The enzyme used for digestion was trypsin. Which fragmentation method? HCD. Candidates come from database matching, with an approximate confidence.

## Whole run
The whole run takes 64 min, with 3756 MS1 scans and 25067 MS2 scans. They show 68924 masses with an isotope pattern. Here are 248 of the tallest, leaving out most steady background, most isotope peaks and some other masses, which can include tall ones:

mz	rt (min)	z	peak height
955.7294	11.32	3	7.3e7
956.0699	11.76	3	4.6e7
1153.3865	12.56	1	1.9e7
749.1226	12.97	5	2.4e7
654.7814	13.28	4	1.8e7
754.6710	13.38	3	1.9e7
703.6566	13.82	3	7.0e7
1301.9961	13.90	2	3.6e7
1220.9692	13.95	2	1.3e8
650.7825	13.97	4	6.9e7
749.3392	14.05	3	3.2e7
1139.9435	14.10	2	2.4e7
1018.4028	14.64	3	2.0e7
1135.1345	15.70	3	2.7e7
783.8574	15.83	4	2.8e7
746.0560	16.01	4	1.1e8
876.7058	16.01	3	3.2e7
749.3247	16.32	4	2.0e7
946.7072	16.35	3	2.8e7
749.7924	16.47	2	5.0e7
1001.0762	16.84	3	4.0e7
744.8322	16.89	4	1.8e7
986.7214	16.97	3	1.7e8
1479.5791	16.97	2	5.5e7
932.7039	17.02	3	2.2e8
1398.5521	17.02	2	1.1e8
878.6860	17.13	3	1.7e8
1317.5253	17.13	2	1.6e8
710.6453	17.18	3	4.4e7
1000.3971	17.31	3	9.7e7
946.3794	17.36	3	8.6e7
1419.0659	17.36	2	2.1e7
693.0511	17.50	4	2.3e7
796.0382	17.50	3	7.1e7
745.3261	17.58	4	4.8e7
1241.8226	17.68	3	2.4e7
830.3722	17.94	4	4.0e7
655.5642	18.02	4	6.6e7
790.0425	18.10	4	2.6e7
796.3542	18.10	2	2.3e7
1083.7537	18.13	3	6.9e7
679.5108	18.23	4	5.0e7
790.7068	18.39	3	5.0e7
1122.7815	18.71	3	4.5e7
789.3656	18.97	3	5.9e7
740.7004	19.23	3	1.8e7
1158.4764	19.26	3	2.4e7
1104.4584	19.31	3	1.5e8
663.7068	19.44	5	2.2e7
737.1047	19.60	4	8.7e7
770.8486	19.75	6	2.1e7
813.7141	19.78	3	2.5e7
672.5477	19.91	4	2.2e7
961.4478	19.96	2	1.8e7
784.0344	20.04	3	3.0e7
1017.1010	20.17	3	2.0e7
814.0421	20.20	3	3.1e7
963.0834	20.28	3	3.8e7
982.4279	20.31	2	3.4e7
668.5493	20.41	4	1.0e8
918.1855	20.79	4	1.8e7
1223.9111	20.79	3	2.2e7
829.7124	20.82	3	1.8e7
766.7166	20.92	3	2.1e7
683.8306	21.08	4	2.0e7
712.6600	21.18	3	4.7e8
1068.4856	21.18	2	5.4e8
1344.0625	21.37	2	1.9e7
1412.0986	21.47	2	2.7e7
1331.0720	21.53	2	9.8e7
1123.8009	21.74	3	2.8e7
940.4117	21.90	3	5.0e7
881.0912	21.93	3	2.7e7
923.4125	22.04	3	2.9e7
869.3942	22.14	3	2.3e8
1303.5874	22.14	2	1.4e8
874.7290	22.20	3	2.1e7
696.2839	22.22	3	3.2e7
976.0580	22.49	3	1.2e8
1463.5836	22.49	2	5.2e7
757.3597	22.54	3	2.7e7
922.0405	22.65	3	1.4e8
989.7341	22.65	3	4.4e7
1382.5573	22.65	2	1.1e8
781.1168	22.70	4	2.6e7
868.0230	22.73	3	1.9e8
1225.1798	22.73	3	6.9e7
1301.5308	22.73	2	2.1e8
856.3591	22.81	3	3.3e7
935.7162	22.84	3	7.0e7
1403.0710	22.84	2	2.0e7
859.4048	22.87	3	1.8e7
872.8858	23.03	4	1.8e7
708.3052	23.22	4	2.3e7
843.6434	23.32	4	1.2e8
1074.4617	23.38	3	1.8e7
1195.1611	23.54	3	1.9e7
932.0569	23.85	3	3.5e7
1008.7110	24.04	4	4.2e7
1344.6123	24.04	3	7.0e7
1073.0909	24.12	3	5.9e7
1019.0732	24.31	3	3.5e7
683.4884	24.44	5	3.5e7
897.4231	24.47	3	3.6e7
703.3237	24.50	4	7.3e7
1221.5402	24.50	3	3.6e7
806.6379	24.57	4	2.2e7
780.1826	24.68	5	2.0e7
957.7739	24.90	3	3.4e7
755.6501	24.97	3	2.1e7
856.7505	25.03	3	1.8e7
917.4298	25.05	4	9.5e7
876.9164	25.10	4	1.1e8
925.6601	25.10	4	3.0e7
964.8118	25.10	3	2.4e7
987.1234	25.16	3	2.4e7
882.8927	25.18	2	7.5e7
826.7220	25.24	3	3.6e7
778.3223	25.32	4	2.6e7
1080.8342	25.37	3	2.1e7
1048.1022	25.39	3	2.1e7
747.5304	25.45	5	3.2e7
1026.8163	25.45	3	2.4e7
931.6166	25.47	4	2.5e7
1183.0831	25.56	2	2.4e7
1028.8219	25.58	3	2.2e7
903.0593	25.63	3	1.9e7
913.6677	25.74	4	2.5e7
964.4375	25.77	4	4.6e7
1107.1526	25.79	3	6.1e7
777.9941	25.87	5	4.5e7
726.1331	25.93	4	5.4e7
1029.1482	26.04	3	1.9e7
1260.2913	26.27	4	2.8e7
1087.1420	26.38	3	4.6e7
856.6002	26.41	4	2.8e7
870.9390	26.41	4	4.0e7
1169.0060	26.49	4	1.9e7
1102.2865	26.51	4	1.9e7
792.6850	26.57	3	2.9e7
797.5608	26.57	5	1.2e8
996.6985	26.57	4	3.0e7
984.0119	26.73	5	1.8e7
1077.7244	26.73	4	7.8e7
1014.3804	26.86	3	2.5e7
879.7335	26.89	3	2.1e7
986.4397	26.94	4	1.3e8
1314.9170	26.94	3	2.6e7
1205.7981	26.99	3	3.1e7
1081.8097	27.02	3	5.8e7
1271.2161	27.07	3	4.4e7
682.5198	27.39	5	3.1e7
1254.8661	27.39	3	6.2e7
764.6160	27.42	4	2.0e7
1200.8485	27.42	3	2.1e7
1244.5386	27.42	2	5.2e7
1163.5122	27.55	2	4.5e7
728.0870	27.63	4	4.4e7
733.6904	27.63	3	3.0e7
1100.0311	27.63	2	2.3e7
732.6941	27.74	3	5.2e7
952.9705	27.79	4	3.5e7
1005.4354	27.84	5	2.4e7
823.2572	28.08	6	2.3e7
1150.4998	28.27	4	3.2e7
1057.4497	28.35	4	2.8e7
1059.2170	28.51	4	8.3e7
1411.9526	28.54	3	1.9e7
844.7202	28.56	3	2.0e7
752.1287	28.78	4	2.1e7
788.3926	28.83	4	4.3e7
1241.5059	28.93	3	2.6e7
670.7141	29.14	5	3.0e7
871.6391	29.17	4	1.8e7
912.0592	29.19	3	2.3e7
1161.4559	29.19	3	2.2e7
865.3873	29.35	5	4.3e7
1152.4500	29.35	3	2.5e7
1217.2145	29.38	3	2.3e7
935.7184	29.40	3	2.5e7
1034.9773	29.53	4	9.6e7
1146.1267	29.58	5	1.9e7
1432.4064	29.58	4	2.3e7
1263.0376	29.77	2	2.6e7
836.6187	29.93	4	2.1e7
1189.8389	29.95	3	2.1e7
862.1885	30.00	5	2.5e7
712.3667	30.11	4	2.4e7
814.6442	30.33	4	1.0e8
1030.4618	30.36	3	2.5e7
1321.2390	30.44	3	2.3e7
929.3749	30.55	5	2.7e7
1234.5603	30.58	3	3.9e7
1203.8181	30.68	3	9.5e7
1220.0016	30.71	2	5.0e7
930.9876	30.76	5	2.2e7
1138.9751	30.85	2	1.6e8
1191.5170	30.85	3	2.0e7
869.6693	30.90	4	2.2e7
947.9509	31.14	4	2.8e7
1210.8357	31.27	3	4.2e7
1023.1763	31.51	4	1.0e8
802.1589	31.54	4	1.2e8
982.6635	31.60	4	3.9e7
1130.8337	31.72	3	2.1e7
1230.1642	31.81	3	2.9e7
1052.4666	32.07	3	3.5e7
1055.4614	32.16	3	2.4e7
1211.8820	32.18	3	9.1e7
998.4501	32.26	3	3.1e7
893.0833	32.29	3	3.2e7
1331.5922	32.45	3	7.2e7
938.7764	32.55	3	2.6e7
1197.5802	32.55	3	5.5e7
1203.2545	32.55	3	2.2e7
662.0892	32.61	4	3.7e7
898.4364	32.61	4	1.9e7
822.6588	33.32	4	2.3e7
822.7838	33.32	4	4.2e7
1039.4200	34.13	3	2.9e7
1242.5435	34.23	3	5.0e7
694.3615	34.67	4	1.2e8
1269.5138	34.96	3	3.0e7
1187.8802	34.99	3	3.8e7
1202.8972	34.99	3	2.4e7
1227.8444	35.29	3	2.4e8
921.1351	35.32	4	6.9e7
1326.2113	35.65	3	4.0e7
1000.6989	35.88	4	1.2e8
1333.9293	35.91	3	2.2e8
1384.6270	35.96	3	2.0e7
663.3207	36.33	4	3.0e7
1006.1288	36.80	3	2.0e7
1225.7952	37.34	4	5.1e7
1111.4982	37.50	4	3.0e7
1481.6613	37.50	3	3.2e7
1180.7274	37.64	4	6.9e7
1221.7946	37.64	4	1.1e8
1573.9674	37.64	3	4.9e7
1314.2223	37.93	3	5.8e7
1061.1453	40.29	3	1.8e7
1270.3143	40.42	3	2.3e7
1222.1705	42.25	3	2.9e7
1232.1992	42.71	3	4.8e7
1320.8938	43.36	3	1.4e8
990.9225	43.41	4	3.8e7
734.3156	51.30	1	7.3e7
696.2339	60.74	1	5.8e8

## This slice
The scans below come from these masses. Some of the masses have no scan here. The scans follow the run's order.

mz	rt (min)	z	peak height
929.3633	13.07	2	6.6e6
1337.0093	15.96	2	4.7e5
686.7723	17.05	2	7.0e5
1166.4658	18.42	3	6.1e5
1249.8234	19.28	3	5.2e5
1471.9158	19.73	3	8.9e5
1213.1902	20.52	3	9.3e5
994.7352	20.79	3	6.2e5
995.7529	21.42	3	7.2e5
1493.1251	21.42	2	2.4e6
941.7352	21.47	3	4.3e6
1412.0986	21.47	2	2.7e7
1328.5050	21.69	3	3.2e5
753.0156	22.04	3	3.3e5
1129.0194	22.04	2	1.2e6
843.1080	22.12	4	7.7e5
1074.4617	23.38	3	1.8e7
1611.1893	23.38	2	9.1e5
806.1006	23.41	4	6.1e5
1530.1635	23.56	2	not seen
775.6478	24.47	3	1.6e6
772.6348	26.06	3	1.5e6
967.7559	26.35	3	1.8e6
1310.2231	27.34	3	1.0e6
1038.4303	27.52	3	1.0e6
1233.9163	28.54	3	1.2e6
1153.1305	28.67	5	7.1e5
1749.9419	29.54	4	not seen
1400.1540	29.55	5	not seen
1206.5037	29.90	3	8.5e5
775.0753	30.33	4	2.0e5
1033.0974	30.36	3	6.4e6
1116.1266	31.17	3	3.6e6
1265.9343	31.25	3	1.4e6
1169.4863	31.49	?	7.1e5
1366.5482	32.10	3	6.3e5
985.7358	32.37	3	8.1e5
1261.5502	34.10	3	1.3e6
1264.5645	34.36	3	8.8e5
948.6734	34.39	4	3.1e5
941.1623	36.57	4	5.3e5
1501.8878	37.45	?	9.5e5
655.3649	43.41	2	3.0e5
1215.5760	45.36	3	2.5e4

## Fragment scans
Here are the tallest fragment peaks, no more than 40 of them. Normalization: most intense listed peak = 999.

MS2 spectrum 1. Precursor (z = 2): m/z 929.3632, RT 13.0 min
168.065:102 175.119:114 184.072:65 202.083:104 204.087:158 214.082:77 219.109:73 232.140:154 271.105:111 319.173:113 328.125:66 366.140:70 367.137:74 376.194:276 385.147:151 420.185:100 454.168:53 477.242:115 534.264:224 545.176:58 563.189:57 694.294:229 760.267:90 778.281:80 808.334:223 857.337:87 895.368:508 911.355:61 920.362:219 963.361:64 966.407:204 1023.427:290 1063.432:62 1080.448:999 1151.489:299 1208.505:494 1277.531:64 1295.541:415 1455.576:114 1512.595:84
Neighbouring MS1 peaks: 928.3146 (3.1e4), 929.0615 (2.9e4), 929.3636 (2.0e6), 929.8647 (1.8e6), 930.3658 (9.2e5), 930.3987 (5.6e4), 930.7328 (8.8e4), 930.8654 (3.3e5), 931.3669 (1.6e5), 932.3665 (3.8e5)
Ranked matches:
1. SGGSGGC[Carbamidomethyl]SGAGGASNC[Carbamidomethyl]GTGSGR 0.99
Interpreted peaks: 1080.448 [y12], 895.368 [y9], 1208.505 [y14], 1295.541 [y15], 1151.489 [y13], 1023.427 [y11], 376.194 [y4], 694.294 [y7], 534.264 [y6], 808.334 [y8], 920.362 [prec-H2O++], 966.407 [y10], 232.140 [y2], 385.147 [b6-H2O], 477.242 [y5], 175.119 [y1], 1455.576 [y16], 319.173 [y3], 271.105 [b4-H2O], 202.083 [b3], 760.267 [b10-H2O], 857.337 [y20++], 1512.595 [y17], 778.281 [b10], 328.125 [b5-H2O], 184.072 [b3-H2O], 963.361 [b13], 1277.531 [y15-H2O], 1063.432 [y12-NH3], 545.176 [b7-H2O], 563.189 [b7]

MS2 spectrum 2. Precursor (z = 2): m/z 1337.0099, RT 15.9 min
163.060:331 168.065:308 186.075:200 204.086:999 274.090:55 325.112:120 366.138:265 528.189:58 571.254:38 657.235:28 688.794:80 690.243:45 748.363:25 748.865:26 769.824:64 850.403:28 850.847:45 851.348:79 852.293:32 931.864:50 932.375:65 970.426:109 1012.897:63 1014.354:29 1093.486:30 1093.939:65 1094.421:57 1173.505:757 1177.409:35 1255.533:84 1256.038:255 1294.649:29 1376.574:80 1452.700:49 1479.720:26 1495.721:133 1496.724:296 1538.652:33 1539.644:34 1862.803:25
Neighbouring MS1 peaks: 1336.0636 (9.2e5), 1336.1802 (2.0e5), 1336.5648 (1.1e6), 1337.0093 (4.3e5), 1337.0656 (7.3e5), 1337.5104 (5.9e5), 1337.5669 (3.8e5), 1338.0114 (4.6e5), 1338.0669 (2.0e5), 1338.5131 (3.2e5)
Ranked matches: none found

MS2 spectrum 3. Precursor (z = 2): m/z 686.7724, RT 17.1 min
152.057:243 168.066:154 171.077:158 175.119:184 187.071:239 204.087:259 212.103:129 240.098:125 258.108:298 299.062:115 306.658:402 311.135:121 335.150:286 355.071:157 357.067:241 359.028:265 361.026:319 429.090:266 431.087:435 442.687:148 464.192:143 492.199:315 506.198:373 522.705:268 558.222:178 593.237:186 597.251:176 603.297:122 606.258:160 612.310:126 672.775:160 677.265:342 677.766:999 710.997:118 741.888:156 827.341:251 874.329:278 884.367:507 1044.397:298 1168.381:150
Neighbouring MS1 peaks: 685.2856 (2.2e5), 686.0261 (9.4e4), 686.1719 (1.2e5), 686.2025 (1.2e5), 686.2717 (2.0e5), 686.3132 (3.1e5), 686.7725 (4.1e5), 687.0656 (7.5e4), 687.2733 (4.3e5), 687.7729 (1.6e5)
Ranked matches:
1. EGAAC[Carbamidomethyl]GPHEEC[Carbamidomethyl]R 0.99
Interpreted peaks: 677.766 [prec-H2O++], 884.367 [y7], 258.108 [b3], 1044.397 [y8], 335.150 [y2], 522.705 [y8++], 827.341 [y6], 187.071 [b2], 593.237 [y4], 175.119 [y1], 558.222 [y9++], 442.687 [y7++], 464.192 [y3], 240.098 [b3-H2O], 311.135 [b4-H2O]

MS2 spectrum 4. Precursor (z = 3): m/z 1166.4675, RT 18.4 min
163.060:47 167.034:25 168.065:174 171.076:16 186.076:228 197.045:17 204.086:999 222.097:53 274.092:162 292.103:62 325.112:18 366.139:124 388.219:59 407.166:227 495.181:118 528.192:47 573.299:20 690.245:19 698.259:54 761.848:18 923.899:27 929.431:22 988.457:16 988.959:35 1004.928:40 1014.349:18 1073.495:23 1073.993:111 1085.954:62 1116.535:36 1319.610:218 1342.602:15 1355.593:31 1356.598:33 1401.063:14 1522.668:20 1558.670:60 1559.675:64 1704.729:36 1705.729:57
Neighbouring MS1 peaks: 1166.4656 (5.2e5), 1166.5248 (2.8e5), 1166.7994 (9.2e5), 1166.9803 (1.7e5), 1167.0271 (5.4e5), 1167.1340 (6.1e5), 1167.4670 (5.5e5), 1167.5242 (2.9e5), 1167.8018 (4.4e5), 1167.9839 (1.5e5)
Ranked matches: unknown

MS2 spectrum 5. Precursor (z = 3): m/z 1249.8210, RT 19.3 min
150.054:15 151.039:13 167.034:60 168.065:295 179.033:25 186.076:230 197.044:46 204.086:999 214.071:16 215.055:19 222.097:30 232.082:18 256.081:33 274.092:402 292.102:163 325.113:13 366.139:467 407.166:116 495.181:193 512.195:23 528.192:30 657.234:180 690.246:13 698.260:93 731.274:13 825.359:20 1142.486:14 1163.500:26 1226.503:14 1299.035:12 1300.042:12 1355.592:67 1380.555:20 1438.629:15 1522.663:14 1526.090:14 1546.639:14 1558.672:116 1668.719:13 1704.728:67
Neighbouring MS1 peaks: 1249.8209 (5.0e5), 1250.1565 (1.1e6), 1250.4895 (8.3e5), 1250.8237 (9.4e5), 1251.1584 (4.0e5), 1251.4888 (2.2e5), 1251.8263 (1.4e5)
Ranked matches: no peptide assigned

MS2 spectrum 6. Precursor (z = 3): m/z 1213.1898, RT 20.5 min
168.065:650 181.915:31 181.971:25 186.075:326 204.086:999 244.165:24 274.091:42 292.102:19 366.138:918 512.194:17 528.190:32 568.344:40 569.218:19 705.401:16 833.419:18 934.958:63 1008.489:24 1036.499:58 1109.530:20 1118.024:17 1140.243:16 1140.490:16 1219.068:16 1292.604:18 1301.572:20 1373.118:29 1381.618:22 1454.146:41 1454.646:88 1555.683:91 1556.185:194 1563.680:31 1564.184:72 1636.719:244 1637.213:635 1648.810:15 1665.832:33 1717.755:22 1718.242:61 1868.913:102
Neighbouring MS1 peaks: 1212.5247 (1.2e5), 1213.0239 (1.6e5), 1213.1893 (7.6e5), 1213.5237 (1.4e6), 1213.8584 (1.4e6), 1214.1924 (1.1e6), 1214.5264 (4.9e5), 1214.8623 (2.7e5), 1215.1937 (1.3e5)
Ranked matches:
1. VTGLNC[Carbamidomethyl]TTNHPINPK carrying about 1972 Da of N-glycan of unsettled composition 0.90
Interpreted peaks: 204.086 [oxonium HexNAc], 366.138 [oxonium HexHexNAc], 168.065 [oxonium HexNAc-2H2O], 186.075 [oxonium HexNAc-H2O], 1868.913 [Y1], 934.958 [Y1++], 1036.499 [Y2++], 568.344 [y5], 1665.832 [Y0], 528.190 [oxonium Hex2HexNAc], 244.165 [y2], 1109.530 [Y2+Fuc++], 833.419 [Y0++], 512.194 [oxonium HexHexNAcFuc], 705.401 [y6]

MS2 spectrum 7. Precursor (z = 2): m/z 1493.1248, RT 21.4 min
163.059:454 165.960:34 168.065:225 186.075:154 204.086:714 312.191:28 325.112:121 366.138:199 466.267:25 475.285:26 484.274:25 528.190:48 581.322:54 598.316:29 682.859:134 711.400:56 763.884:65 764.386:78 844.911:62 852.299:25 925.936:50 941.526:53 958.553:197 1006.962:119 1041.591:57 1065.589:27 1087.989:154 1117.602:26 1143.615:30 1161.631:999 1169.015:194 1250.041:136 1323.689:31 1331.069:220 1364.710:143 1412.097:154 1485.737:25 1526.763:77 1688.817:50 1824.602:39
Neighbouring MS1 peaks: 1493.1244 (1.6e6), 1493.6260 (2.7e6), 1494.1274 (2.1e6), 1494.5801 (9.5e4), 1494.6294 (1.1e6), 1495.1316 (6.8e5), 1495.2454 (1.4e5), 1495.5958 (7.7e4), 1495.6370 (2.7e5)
Ranked matches:
1. TPLTANITK plus an N-glycan near 2027 Da; its composition is open 0.90
Interpreted peaks: 1161.631 [Y1], 204.086 [oxonium HexNAc], 168.065 [oxonium HexNAc-2H2O], 366.138 [oxonium HexHexNAc], 958.553 [Y0], 186.075 [oxonium HexNAc-H2O], 1364.710 [Y2], 682.859 [Y2++], 764.386 [Y3++ iso1], 1526.763 [Y3], 763.884 [Y3++], 844.911 [Y4++], 711.400 [b7], 581.322 [Y1++], 925.936 [Y5++], 1688.817 [Y4], 528.190 [oxonium Hex2HexNAc], 598.316 [b6], 312.191 [b3], 475.285 [y4], 484.274 [b5], 466.267 [b5-H2O]

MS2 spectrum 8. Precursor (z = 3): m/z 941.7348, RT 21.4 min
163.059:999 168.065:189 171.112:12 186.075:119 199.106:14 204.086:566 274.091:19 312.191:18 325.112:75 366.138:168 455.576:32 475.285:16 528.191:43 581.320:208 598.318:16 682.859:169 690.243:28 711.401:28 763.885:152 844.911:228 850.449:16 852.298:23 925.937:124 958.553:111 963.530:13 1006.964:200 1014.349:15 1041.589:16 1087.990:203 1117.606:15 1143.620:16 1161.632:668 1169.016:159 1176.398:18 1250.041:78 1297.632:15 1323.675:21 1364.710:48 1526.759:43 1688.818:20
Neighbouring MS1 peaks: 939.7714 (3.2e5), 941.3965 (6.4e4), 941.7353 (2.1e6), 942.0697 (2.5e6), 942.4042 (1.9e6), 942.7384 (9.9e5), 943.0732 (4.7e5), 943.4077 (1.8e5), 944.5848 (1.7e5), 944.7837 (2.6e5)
Ranked matches:
1. TPLTAN[Glycan:HexNAc2Hex9]ITK 0.90
Interpreted peaks: 1161.632 [Y1], 204.086 [oxonium HexNAc], 844.911 [Y4++], 581.320 [Y1++], 168.065 [oxonium HexNAc-2H2O], 682.859 [Y2++], 366.138 [oxonium HexHexNAc], 763.885 [Y3++], 925.937 [Y5++], 186.075 [oxonium HexNAc-H2O], 958.553 [Y0], 1364.710 [Y2], 1526.759 [Y3], 528.191 [oxonium Hex2HexNAc], 455.576 [Y2+++], 711.401 [b7], 1688.818 [Y4], 312.191 [b3], 475.285 [y4], 598.318 [b6], 199.106 [b2], 171.112 [a2]

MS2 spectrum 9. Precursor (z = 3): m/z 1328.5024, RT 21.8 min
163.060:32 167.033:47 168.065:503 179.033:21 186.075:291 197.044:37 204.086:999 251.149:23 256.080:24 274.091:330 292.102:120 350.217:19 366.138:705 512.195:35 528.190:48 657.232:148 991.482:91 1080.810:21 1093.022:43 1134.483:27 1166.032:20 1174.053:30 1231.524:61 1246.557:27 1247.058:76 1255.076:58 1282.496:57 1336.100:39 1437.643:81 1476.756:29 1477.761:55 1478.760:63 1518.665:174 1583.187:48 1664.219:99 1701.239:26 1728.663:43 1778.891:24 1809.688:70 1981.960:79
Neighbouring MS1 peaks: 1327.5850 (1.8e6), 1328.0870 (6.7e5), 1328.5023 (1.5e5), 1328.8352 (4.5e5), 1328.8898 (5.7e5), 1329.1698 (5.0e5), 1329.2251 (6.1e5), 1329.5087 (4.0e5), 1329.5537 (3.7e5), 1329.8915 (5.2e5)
Ranked matches: not identified

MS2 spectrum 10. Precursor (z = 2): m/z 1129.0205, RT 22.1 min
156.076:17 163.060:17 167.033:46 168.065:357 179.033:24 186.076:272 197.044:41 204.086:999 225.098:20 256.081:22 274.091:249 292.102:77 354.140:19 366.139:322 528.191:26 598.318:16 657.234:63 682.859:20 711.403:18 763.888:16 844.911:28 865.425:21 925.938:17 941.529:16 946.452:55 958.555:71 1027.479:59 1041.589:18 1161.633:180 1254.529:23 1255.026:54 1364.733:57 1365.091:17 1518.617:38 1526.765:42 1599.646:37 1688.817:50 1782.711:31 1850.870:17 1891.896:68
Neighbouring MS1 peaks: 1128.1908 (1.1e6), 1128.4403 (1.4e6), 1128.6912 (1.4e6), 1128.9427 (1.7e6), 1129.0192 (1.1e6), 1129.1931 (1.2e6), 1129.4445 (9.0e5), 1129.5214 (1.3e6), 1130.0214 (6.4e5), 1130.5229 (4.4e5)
Ranked matches:
1. TPLTANITK, glycosylated (about 1298 Da of glycan, composition uncertain) 0.90
Interpreted peaks: 204.086 [oxonium HexNAc], 168.065 [oxonium HexNAc-2H2O], 366.139 [oxonium HexHexNAc], 186.076 [oxonium HexNAc-H2O], 1161.633 [Y1], 958.555 [Y0], 1364.733 [Y2], 1688.817 [Y4], 1526.765 [Y3], 844.911 [Y4++], 528.191 [oxonium Hex2HexNAc], 682.859 [Y2++], 711.403 [b7], 1850.870 [Y5], 925.938 [Y5++], 598.318 [b6], 763.888 [Y3++]

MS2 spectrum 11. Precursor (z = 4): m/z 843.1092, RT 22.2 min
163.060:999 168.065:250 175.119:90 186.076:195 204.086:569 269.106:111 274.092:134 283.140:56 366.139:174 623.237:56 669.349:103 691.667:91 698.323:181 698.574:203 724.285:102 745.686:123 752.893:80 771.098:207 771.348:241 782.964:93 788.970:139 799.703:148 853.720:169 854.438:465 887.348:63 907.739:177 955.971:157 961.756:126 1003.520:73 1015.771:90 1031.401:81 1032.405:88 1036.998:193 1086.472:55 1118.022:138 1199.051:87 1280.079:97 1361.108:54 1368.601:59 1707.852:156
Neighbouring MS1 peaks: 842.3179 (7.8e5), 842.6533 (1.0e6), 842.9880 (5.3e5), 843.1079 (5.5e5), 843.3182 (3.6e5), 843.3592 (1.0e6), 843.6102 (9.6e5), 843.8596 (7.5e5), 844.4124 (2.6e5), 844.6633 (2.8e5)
Ranked matches: not identified

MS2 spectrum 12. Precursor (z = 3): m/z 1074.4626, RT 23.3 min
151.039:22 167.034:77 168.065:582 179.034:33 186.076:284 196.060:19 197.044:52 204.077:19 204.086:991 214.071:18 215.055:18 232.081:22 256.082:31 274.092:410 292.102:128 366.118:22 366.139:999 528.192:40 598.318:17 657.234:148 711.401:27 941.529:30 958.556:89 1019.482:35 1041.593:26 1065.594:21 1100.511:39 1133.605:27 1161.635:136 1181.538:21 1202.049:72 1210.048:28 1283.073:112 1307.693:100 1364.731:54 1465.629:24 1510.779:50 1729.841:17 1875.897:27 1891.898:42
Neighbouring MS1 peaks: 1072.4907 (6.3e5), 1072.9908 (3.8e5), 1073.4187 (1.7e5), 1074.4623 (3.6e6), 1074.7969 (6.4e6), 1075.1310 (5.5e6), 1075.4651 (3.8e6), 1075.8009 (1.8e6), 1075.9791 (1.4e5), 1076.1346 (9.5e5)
Ranked matches:
1. TPLTAN[Glycan:HexNAc5Hex5Fuc1NeuAc1]ITK 0.90
Interpreted peaks: 366.139 [oxonium HexHexNAc], 204.086 [oxonium HexNAc], 168.065 [oxonium HexNAc-2H2O], 274.092 [oxonium NeuAc-H2O], 186.076 [oxonium HexNAc-H2O], 657.234 [oxonium HexHexNAcNeuAc], 1161.635 [Y1], 292.102 [oxonium NeuAc], 1307.693 [Y1+Fuc], 958.556 [Y0], 1364.731 [Y2], 1510.779 [Y2+Fuc], 528.192 [oxonium Hex2HexNAc], 711.401 [b7], 598.318 [b6]

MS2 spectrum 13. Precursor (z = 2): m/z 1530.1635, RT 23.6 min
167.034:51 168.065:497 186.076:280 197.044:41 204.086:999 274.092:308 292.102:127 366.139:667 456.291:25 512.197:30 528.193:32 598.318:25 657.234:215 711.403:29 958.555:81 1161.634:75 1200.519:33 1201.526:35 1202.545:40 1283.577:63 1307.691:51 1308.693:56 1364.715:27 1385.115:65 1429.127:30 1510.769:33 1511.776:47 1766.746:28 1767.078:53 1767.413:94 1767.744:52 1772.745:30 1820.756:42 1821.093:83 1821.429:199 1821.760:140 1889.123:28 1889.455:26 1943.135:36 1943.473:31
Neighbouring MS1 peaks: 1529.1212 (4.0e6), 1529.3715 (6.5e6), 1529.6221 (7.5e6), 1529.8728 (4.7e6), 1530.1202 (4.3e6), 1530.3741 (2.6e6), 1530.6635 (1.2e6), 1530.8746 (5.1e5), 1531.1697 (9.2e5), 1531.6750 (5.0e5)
Ranked matches:
1. TPLTAN[Glycan:HexNAc5Hex4Fuc1NeuAc1]ITK 0.90
Interpreted peaks: 204.086 [oxonium HexNAc], 366.139 [oxonium HexHexNAc], 168.065 [oxonium HexNAc-2H2O], 274.092 [oxonium NeuAc-H2O], 186.076 [oxonium HexNAc-H2O], 657.234 [oxonium HexHexNAcNeuAc], 292.102 [oxonium NeuAc], 958.555 [Y0], 1161.634 [Y1], 1308.693 [Y1+Fuc iso1], 1307.691 [Y1+Fuc], 1511.776 [Y2+Fuc iso1], 1510.769 [Y2+Fuc], 528.193 [oxonium Hex2HexNAc], 512.197 [oxonium HexHexNAcFuc], 711.403 [b7], 1364.715 [Y2], 598.318 [b6]

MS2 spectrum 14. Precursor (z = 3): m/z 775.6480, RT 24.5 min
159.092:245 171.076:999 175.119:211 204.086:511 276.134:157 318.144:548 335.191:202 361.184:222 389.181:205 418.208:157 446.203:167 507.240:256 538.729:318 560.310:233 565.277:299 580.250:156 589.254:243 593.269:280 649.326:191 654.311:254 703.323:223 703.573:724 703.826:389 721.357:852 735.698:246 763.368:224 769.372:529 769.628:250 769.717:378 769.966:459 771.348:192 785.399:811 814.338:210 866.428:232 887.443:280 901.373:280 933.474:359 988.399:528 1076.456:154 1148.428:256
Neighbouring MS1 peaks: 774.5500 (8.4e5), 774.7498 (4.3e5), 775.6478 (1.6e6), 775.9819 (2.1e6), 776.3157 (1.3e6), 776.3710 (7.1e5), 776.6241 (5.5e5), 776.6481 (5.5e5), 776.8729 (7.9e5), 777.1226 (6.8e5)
Ranked matches:
1. DELHHSGWNTC[Carbamidomethyl]SSC[Carbamidomethyl]FGDSTK 0.90
Interpreted peaks: 988.399 [y9], 769.966 [prec-NH3+++], 538.729 [b9++], 901.373 [y8], 1148.428 [y10], 507.240 [y5], 654.311 [y6], 159.092 [y3-H2O++], 589.254 [b10++], 814.338 [y7], 335.191 [y3], 580.250 [b10-H2O++], 1076.456 [b9]

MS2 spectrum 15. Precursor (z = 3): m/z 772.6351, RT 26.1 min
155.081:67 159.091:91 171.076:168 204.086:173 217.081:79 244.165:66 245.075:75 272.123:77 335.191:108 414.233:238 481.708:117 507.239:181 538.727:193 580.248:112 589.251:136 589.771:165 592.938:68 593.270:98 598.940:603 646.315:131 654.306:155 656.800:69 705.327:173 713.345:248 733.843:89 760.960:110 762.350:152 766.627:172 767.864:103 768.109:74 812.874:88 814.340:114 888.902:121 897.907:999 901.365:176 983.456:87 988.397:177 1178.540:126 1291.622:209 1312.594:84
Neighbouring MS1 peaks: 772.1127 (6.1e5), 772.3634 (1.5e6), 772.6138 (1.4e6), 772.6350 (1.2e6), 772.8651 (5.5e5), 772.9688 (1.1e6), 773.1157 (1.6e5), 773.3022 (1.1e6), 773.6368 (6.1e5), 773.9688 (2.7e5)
Against scan 14, the neutral mass is about 9.04 Da lighter. Shared peaks include scan 14's b9++, b10++, y3, y5, y6, y7, y8 and y9.
Ranked matches:
1. DELHHSGWNTC[Trioxidation]SSC[Carbamidomethyl]FGDSTK 0.90
Interpreted peaks: 538.727 [b9++], 507.239 [y5], 988.397 [y9], 901.365 [y8], 766.627 [prec-H2O+++], 654.306 [y6], 589.251 [b10++], 481.708 [b8++], 814.340 [y7], 580.248 [b10-H2O++], 335.191 [y3], 159.091 [imm. W], 217.081 [a2], 245.075 [b2]

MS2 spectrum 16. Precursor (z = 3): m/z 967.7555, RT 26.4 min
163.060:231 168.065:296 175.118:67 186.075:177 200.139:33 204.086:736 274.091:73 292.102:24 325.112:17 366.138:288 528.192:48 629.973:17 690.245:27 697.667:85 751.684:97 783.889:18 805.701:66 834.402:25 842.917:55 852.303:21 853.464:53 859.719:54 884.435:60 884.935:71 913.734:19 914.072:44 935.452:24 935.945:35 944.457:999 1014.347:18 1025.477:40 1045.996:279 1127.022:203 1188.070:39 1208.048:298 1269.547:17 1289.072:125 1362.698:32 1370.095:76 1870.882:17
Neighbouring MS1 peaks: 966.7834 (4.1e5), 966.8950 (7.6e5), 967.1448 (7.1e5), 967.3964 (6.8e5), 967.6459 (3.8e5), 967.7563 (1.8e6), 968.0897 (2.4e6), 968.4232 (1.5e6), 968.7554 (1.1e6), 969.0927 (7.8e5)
Ranked matches: unassigned

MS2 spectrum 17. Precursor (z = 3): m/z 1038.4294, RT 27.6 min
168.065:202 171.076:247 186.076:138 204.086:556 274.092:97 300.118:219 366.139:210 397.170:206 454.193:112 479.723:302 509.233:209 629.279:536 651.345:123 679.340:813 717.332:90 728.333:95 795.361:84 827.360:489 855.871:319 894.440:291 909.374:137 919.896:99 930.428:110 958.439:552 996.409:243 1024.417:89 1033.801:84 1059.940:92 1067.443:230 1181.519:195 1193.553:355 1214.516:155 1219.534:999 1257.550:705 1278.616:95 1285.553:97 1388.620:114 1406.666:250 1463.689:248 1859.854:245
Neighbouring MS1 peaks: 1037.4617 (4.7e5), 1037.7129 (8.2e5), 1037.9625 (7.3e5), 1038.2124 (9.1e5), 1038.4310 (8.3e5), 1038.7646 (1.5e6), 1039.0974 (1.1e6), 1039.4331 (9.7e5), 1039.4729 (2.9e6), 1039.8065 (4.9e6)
Ranked matches:
1. LSESGFHM[Oxidation]VAC[Carbamidomethyl]SSTGTC[Carbamidomethyl]AFASSTDQSEDK 0.60
Interpreted peaks: 996.409 [y9], 1067.443 [y10], 1214.516 [y11], 909.374 [y8], 1285.553 [y12]

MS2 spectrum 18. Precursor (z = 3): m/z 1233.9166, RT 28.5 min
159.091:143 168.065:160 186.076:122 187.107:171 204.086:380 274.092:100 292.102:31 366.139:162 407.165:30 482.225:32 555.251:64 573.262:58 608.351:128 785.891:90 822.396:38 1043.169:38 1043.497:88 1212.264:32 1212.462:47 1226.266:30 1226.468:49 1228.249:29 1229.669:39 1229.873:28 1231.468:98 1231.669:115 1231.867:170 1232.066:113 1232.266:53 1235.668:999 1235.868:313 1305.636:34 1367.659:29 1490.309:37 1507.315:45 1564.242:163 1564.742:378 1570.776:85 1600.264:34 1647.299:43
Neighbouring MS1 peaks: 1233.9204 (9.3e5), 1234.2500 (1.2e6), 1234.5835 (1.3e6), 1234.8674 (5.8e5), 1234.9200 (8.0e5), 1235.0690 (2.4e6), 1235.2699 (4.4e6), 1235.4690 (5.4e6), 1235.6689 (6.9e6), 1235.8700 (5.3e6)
Ranked matches:
1. AGQGTSAPPEASPTAAPESSTSFPPAPTSGMSHPPPAAR 0.60
Interpreted peaks: 1564.742 [y32++ iso1], 1564.242 [y32++], 608.351 [y6], 785.891 [y16++], 1570.776 [y16], 555.251 [b7-H2O], 573.262 [b7], 1305.636 [y13], 1228.249 [prec-NH3+++]

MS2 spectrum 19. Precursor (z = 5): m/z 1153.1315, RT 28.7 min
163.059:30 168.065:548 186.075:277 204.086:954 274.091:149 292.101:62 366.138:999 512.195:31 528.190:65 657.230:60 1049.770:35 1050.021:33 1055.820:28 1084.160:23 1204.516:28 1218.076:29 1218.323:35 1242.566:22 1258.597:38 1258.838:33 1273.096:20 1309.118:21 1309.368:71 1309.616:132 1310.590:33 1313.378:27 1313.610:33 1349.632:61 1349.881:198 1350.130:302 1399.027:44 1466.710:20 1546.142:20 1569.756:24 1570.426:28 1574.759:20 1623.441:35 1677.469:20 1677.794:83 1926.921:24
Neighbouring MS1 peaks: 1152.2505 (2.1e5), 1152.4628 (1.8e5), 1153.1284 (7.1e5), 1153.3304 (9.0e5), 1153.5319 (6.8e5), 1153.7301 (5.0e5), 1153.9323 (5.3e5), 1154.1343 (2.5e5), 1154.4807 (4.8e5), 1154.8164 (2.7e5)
Ranked matches: unassigned

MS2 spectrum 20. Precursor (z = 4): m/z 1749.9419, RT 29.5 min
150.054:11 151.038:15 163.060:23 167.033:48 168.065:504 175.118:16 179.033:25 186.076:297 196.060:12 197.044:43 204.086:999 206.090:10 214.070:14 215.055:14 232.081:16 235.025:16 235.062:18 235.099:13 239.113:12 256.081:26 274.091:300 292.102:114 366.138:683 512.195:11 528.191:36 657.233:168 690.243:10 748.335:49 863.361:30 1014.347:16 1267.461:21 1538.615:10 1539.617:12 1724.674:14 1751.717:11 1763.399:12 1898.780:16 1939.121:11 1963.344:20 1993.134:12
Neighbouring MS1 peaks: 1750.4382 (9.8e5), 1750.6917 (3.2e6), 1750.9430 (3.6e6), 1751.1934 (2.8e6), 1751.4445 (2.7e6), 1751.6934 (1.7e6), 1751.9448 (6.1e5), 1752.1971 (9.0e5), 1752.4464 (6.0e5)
Ranked matches: none found

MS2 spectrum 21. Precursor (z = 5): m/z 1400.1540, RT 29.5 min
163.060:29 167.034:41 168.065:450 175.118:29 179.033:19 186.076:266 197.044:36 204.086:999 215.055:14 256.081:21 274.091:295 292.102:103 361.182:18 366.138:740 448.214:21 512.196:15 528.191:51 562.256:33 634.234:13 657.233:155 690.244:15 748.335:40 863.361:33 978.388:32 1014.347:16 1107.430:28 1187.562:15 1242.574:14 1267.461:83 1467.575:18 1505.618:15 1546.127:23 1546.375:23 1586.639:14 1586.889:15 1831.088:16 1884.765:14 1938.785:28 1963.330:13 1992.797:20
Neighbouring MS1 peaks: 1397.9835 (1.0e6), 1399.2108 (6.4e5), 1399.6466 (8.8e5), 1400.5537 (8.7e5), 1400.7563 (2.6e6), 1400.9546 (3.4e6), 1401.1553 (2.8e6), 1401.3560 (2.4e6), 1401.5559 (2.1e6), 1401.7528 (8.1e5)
Ranked matches: no reliable match

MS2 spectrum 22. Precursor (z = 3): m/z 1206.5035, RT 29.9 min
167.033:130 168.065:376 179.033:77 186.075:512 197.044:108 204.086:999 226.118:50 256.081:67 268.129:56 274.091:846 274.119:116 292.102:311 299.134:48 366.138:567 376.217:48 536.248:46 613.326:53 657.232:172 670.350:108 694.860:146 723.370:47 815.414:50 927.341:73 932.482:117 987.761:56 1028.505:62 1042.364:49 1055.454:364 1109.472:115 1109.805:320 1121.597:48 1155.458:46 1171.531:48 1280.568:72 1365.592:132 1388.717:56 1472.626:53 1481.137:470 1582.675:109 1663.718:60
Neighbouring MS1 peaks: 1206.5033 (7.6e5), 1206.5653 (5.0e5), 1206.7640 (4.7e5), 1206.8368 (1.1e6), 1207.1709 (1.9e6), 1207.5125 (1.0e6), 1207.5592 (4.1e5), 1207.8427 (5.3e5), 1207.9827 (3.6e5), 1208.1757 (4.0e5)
Ranked matches: unidentified

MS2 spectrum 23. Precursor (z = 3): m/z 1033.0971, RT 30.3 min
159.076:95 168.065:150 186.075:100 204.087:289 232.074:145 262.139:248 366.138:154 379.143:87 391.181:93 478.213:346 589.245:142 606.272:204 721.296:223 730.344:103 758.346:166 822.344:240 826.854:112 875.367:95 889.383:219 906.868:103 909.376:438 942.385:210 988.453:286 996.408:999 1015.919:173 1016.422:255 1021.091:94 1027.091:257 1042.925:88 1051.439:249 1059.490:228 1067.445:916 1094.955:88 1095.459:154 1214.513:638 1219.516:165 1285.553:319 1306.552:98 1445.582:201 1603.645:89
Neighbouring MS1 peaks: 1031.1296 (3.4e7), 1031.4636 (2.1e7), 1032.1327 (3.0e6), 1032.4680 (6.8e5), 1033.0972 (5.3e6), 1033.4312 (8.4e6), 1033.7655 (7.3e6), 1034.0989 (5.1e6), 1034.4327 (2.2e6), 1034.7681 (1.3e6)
Ranked matches:
1. LSESGFHMVAC[Carbamidomethyl]SSTGTC[Carbamidomethyl]AFASSTDQSEDK 0.99
Interpreted peaks: 996.408 [y9], 1067.445 [y10], 1214.513 [y11], 909.376 [y8], 478.213 [y4], 1285.553 [y12], 988.453 [b9], 1027.091 [prec-H2O+++], 1016.422 [b19++ iso1], 1051.439 [b20++], 262.139 [y2], 822.344 [y7], 1059.490 [b10], 721.296 [y6], 889.383 [b8], 942.385 [b18++], 606.272 [y5], 1445.582 [y13], 1015.919 [b19++], 758.346 [b7], 1219.516 [b11], 1095.459 [b21++ iso1], 232.074 [internal AC[Carbamidomethyl]], 589.245 [y5-NH3], 826.854 [b16++], 906.868 [b17++], 1306.552 [b12], 159.076 [internal TG], 391.181 [y3], 1603.645 [y15], 1094.955 [b21++], 379.143 [internal C[Carbamidomethyl]AF]

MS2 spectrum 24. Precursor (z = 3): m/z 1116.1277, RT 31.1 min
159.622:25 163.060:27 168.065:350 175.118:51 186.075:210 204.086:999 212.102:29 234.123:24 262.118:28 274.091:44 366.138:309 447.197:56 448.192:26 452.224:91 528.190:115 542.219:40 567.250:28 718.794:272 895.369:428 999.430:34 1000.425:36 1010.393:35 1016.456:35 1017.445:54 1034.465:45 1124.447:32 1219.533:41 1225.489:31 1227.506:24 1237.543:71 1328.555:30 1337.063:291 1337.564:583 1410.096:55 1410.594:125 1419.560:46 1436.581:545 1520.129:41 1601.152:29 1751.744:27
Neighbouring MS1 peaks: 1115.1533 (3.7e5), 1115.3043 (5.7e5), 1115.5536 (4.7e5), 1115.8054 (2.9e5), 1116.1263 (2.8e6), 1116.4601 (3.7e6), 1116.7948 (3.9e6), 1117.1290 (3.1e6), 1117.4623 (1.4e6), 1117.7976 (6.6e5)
Ranked matches:
1. NFNASWNSIPNTNDPC[Carbamidomethyl]ADNYR plus an N-glycan near 876 Da; its composition is open 0.90
Interpreted peaks: 204.086 [oxonium HexNAc], 1337.564 [Y1++ iso1], 1436.581 [y12], 895.369 [y7], 168.065 [oxonium HexNAc-2H2O], 366.138 [oxonium HexHexNAc], 1337.063 [Y1++], 718.794 [y12++], 186.075 [oxonium HexNAc-H2O], 1410.594 [Y1+Fuc++ iso1], 528.190 [oxonium Hex2HexNAc], 452.224 [y3], 447.197 [b4], 1410.096 [Y1+Fuc++], 1017.445 [b9-NH3], 175.118 [y1], 1419.560 [y12-NH3], 1034.465 [b9], 542.219 [internal PNTND], 1016.456 [b9-H2O], 1010.393 [y8], 1124.447 [y9], 1225.489 [y10], 212.102 [internal PN], 262.118 [b2], 567.250 [y4], 448.192 [y7++], 234.123 [a2]

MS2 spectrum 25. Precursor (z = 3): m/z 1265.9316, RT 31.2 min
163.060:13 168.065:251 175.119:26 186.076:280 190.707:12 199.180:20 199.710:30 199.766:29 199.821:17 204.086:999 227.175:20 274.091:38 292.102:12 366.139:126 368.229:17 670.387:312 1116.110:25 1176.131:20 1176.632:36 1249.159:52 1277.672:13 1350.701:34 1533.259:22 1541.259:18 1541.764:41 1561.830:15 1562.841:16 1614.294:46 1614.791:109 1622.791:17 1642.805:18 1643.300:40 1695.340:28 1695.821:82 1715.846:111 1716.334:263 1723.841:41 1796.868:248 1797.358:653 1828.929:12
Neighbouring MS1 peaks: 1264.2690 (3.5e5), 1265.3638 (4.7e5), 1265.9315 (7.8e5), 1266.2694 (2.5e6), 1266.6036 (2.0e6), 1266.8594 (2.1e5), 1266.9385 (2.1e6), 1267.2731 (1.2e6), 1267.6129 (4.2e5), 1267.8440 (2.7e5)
Ranked matches: not identified

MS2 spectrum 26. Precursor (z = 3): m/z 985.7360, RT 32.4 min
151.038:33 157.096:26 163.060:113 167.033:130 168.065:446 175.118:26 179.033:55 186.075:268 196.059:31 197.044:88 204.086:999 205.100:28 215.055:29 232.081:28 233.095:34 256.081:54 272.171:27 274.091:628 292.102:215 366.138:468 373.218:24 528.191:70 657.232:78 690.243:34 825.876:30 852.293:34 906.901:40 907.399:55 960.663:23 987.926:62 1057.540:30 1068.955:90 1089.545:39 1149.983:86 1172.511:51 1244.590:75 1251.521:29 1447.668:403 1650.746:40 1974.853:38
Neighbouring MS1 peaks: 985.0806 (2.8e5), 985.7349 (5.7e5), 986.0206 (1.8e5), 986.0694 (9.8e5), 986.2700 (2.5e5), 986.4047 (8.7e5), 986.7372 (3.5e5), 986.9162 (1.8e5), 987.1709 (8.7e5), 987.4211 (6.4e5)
Ranked matches: unknown

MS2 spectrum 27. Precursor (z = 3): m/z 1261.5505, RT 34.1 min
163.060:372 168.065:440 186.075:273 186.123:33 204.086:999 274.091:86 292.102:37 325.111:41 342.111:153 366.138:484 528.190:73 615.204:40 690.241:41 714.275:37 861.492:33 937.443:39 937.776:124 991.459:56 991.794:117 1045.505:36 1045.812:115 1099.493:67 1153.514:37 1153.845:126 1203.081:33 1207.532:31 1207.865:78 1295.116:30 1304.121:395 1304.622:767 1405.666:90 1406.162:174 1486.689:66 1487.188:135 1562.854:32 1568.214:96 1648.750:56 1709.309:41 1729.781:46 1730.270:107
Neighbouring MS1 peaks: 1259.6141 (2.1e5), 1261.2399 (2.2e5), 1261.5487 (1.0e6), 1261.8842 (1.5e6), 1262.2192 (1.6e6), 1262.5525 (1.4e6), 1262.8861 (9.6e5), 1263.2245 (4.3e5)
Ranked matches: no confident match

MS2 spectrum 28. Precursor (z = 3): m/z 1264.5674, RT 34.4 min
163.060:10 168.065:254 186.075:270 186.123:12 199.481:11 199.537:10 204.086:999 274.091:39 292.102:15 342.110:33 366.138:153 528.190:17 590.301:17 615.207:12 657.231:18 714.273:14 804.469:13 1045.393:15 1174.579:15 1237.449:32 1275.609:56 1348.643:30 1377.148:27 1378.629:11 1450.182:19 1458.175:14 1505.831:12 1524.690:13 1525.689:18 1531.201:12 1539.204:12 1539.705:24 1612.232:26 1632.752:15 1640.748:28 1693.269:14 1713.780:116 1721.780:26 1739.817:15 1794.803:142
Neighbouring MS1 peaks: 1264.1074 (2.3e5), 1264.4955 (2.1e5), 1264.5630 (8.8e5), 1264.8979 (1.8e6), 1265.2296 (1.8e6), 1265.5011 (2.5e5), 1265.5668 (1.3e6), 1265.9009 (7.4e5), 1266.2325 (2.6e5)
Ranked matches:
1. LAGKPTHVNVSVVMAEVDGTC[Carbamidomethyl]Y carrying about 1445 Da of N-glycan of unsettled composition 0.90
Interpreted peaks: 204.086 [oxonium HexNAc], 186.075 [oxonium HexNAc-H2O], 168.065 [oxonium HexNAc-2H2O], 366.138 [oxonium HexHexNAc], 1275.609 [Y1++], 342.110 [y2], 1348.643 [Y1+Fuc++], 1377.148 [Y2++], 1539.705 [Y4++ iso1], 1450.182 [Y2+Fuc++], 528.190 [oxonium Hex2HexNAc], 1045.393 [y9], 1458.175 [Y3++], 714.273 [y6], 804.469 [b8], 615.207 [y5], 186.123 [internal GK], 1539.204 [Y4++]

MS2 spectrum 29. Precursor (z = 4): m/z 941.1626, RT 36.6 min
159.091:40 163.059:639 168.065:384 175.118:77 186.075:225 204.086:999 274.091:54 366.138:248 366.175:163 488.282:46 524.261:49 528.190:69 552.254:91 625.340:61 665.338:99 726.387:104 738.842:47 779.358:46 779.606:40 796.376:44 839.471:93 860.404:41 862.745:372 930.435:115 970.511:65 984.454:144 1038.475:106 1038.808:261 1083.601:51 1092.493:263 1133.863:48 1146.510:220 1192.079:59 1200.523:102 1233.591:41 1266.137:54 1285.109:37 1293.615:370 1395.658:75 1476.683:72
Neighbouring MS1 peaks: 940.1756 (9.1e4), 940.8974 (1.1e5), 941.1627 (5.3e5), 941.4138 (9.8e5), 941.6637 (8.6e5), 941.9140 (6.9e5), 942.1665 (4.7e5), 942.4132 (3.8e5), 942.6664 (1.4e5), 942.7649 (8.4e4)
Ranked matches:
1. LDHWLMSN[Glycan:HexNAc2Hex6]SSELMITHALER 0.90
Interpreted peaks: 204.086 [oxonium HexNAc], 168.065 [oxonium HexNAc-2H2O], 862.745 [Y1+++], 1293.615 [Y1++], 1092.493 [Y5+++], 1038.808 [Y4+++ iso1], 366.138 [oxonium HexHexNAc], 186.075 [oxonium HexNAc-H2O], 366.175 [b3], 984.454 [Y3+++], 930.435 [Y2+++], 1038.475 [Y4+++], 726.387 [y6], 665.338 [b5], 839.471 [y7], 552.254 [b4], 175.118 [y1], 528.190 [oxonium Hex2HexNAc], 970.511 [y8], 625.340 [y5], 1192.079 [Y0++], 1083.601 [y9], 524.261 [a4], 488.282 [y4], 796.376 [b6], 159.091 [imm. W]

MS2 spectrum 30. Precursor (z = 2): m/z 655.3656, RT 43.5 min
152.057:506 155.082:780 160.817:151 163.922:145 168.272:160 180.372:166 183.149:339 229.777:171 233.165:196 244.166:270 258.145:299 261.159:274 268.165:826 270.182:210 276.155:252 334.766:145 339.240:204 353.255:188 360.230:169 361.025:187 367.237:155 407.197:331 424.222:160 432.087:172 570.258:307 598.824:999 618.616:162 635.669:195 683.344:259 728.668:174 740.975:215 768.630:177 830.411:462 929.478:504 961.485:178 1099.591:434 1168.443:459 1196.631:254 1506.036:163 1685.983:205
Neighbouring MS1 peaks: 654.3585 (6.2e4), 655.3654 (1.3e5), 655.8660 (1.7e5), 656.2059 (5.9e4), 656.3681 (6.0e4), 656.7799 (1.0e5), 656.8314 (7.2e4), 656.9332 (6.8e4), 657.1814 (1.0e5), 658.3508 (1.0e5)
Ranked matches:
1. LPGLVFLYMEK 0.99
Interpreted peaks: 598.824 [y10++], 268.165 [b3], 155.082 [internal PG], 929.478 [y7], 830.411 [y6], 1099.591 [y9], 183.149 [a2], 407.197 [y3], 570.258 [y4], 258.145 [y2-H2O], 261.159 [internal FL], 683.344 [y5], 1196.631 [y10], 276.155 [y2], 270.182 [internal GLV], 233.165 [internal FL-CO], 360.230 [internal LVF], 424.222 [internal FLY]

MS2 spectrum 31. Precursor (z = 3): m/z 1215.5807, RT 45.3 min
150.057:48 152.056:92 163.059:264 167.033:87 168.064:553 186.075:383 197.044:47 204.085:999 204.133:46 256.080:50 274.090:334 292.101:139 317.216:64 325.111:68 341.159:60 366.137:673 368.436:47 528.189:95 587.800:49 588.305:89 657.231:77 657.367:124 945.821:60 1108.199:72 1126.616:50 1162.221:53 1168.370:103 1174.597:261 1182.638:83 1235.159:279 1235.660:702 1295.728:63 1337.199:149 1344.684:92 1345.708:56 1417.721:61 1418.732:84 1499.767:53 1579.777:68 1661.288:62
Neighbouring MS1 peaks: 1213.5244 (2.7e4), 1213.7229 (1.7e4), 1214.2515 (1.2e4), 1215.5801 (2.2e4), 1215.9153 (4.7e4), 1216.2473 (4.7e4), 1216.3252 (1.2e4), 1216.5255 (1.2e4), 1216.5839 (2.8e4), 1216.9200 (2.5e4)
Ranked matches:
1. RNPNITLIGLPWSFPGWLGK plus an N-glycan near 1378 Da; its composition is open 0.90
Interpreted peaks: 204.085 [oxonium HexNAc], 1235.660 [Y1++ iso1], 366.137 [oxonium HexHexNAc], 168.064 [oxonium HexNAc-2H2O], 186.075 [oxonium HexNAc-H2O], 1235.159 [Y1++], 1174.597 [y10], 657.367 [y6], 528.189 [oxonium Hex2HexNAc], 1579.777 [Y5++], 317.216 [y3], 1417.721 [Y3++], 341.159 [internal PGW], 587.800 [y10++], 204.133 [y2]

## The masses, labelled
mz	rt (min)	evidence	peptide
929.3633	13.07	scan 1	SGGSGGC[Carbamidomethyl]SGAGGASNC[Carbamidomethyl]GTGSGR
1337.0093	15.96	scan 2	not assigned
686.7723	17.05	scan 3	EGAAC[Carbamidomethyl]GPHEEC[Carbamidomethyl]R
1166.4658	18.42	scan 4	not assigned
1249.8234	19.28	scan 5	not assigned
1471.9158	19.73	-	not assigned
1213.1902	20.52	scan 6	VTGLNC[Carbamidomethyl]TTNHPINPK plus an N-glycan near 1972 Da; its composition is open
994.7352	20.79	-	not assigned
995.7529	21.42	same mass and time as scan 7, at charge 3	TPLTANITK with an N-glycan of about 2027 Da, composition not settled
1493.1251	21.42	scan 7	TPLTANITK with an N-glycan of about 2027 Da, composition not settled
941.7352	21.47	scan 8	TPLTAN[Glycan:HexNAc2Hex9]ITK
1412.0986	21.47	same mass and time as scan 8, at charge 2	TPLTAN[Glycan:HexNAc2Hex9]ITK
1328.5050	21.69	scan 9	not assigned
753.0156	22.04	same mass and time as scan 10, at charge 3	TPLTANITK with an N-glycan of about 1298 Da, composition not settled
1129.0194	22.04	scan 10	TPLTANITK, glycosylated (about 1298 Da of glycan, composition uncertain)
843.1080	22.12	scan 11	not assigned
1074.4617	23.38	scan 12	TPLTAN[Glycan:HexNAc5Hex5Fuc1NeuAc1]ITK
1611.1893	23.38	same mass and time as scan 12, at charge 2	TPLTAN[Glycan:HexNAc5Hex5Fuc1NeuAc1]ITK
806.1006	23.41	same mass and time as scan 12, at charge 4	TPLTAN[Glycan:HexNAc5Hex5Fuc1NeuAc1]ITK
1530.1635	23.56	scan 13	TPLTAN[Glycan:HexNAc5Hex4Fuc1NeuAc1]ITK
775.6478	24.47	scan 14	DELHHSGWNTC[Carbamidomethyl]SSC[Carbamidomethyl]FGDSTK
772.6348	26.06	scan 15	DELHHSGWNTC[Trioxidation]SSC[Carbamidomethyl]FGDSTK
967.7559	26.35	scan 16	not assigned
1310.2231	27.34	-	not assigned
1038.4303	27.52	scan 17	LSESGFHM[Oxidation]VAC[Carbamidomethyl]SSTGTC[Carbamidomethyl]AFASSTDQSEDK (uncertain)
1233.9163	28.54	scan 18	AGQGTSAPPEASPTAAPESSTSFPPAPTSGMSHPPPAAR (uncertain)
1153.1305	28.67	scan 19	not assigned
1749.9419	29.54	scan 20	not assigned
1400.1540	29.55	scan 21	not assigned
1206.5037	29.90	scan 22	not assigned
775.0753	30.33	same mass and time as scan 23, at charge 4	LSESGFHMVAC[Carbamidomethyl]SSTGTC[Carbamidomethyl]AFASSTDQSEDK
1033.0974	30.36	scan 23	LSESGFHMVAC[Carbamidomethyl]SSTGTC[Carbamidomethyl]AFASSTDQSEDK
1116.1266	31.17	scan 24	NFNASWNSIPNTNDPC[Carbamidomethyl]ADNYR carrying about 876 Da of N-glycan of unsettled composition
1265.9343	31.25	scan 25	not assigned
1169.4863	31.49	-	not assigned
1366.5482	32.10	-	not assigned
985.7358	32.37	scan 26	not assigned
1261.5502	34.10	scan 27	not assigned
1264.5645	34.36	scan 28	LAGKPTHVNVSVVMAEVDGTC[Carbamidomethyl]Y with an N-glycan of about 1445 Da, composition not settled
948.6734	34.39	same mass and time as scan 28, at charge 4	LAGKPTHVNVSVVMAEVDGTC[Carbamidomethyl]Y with an N-glycan of about 1445 Da, composition not settled
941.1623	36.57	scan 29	LDHWLMSN[Glycan:HexNAc2Hex6]SSELMITHALER
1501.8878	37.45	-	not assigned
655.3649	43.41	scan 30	LPGLVFLYMEK
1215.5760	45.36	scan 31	RNPNITLIGLPWSFPGWLGK carrying about 1378 Da of N-glycan of unsettled composition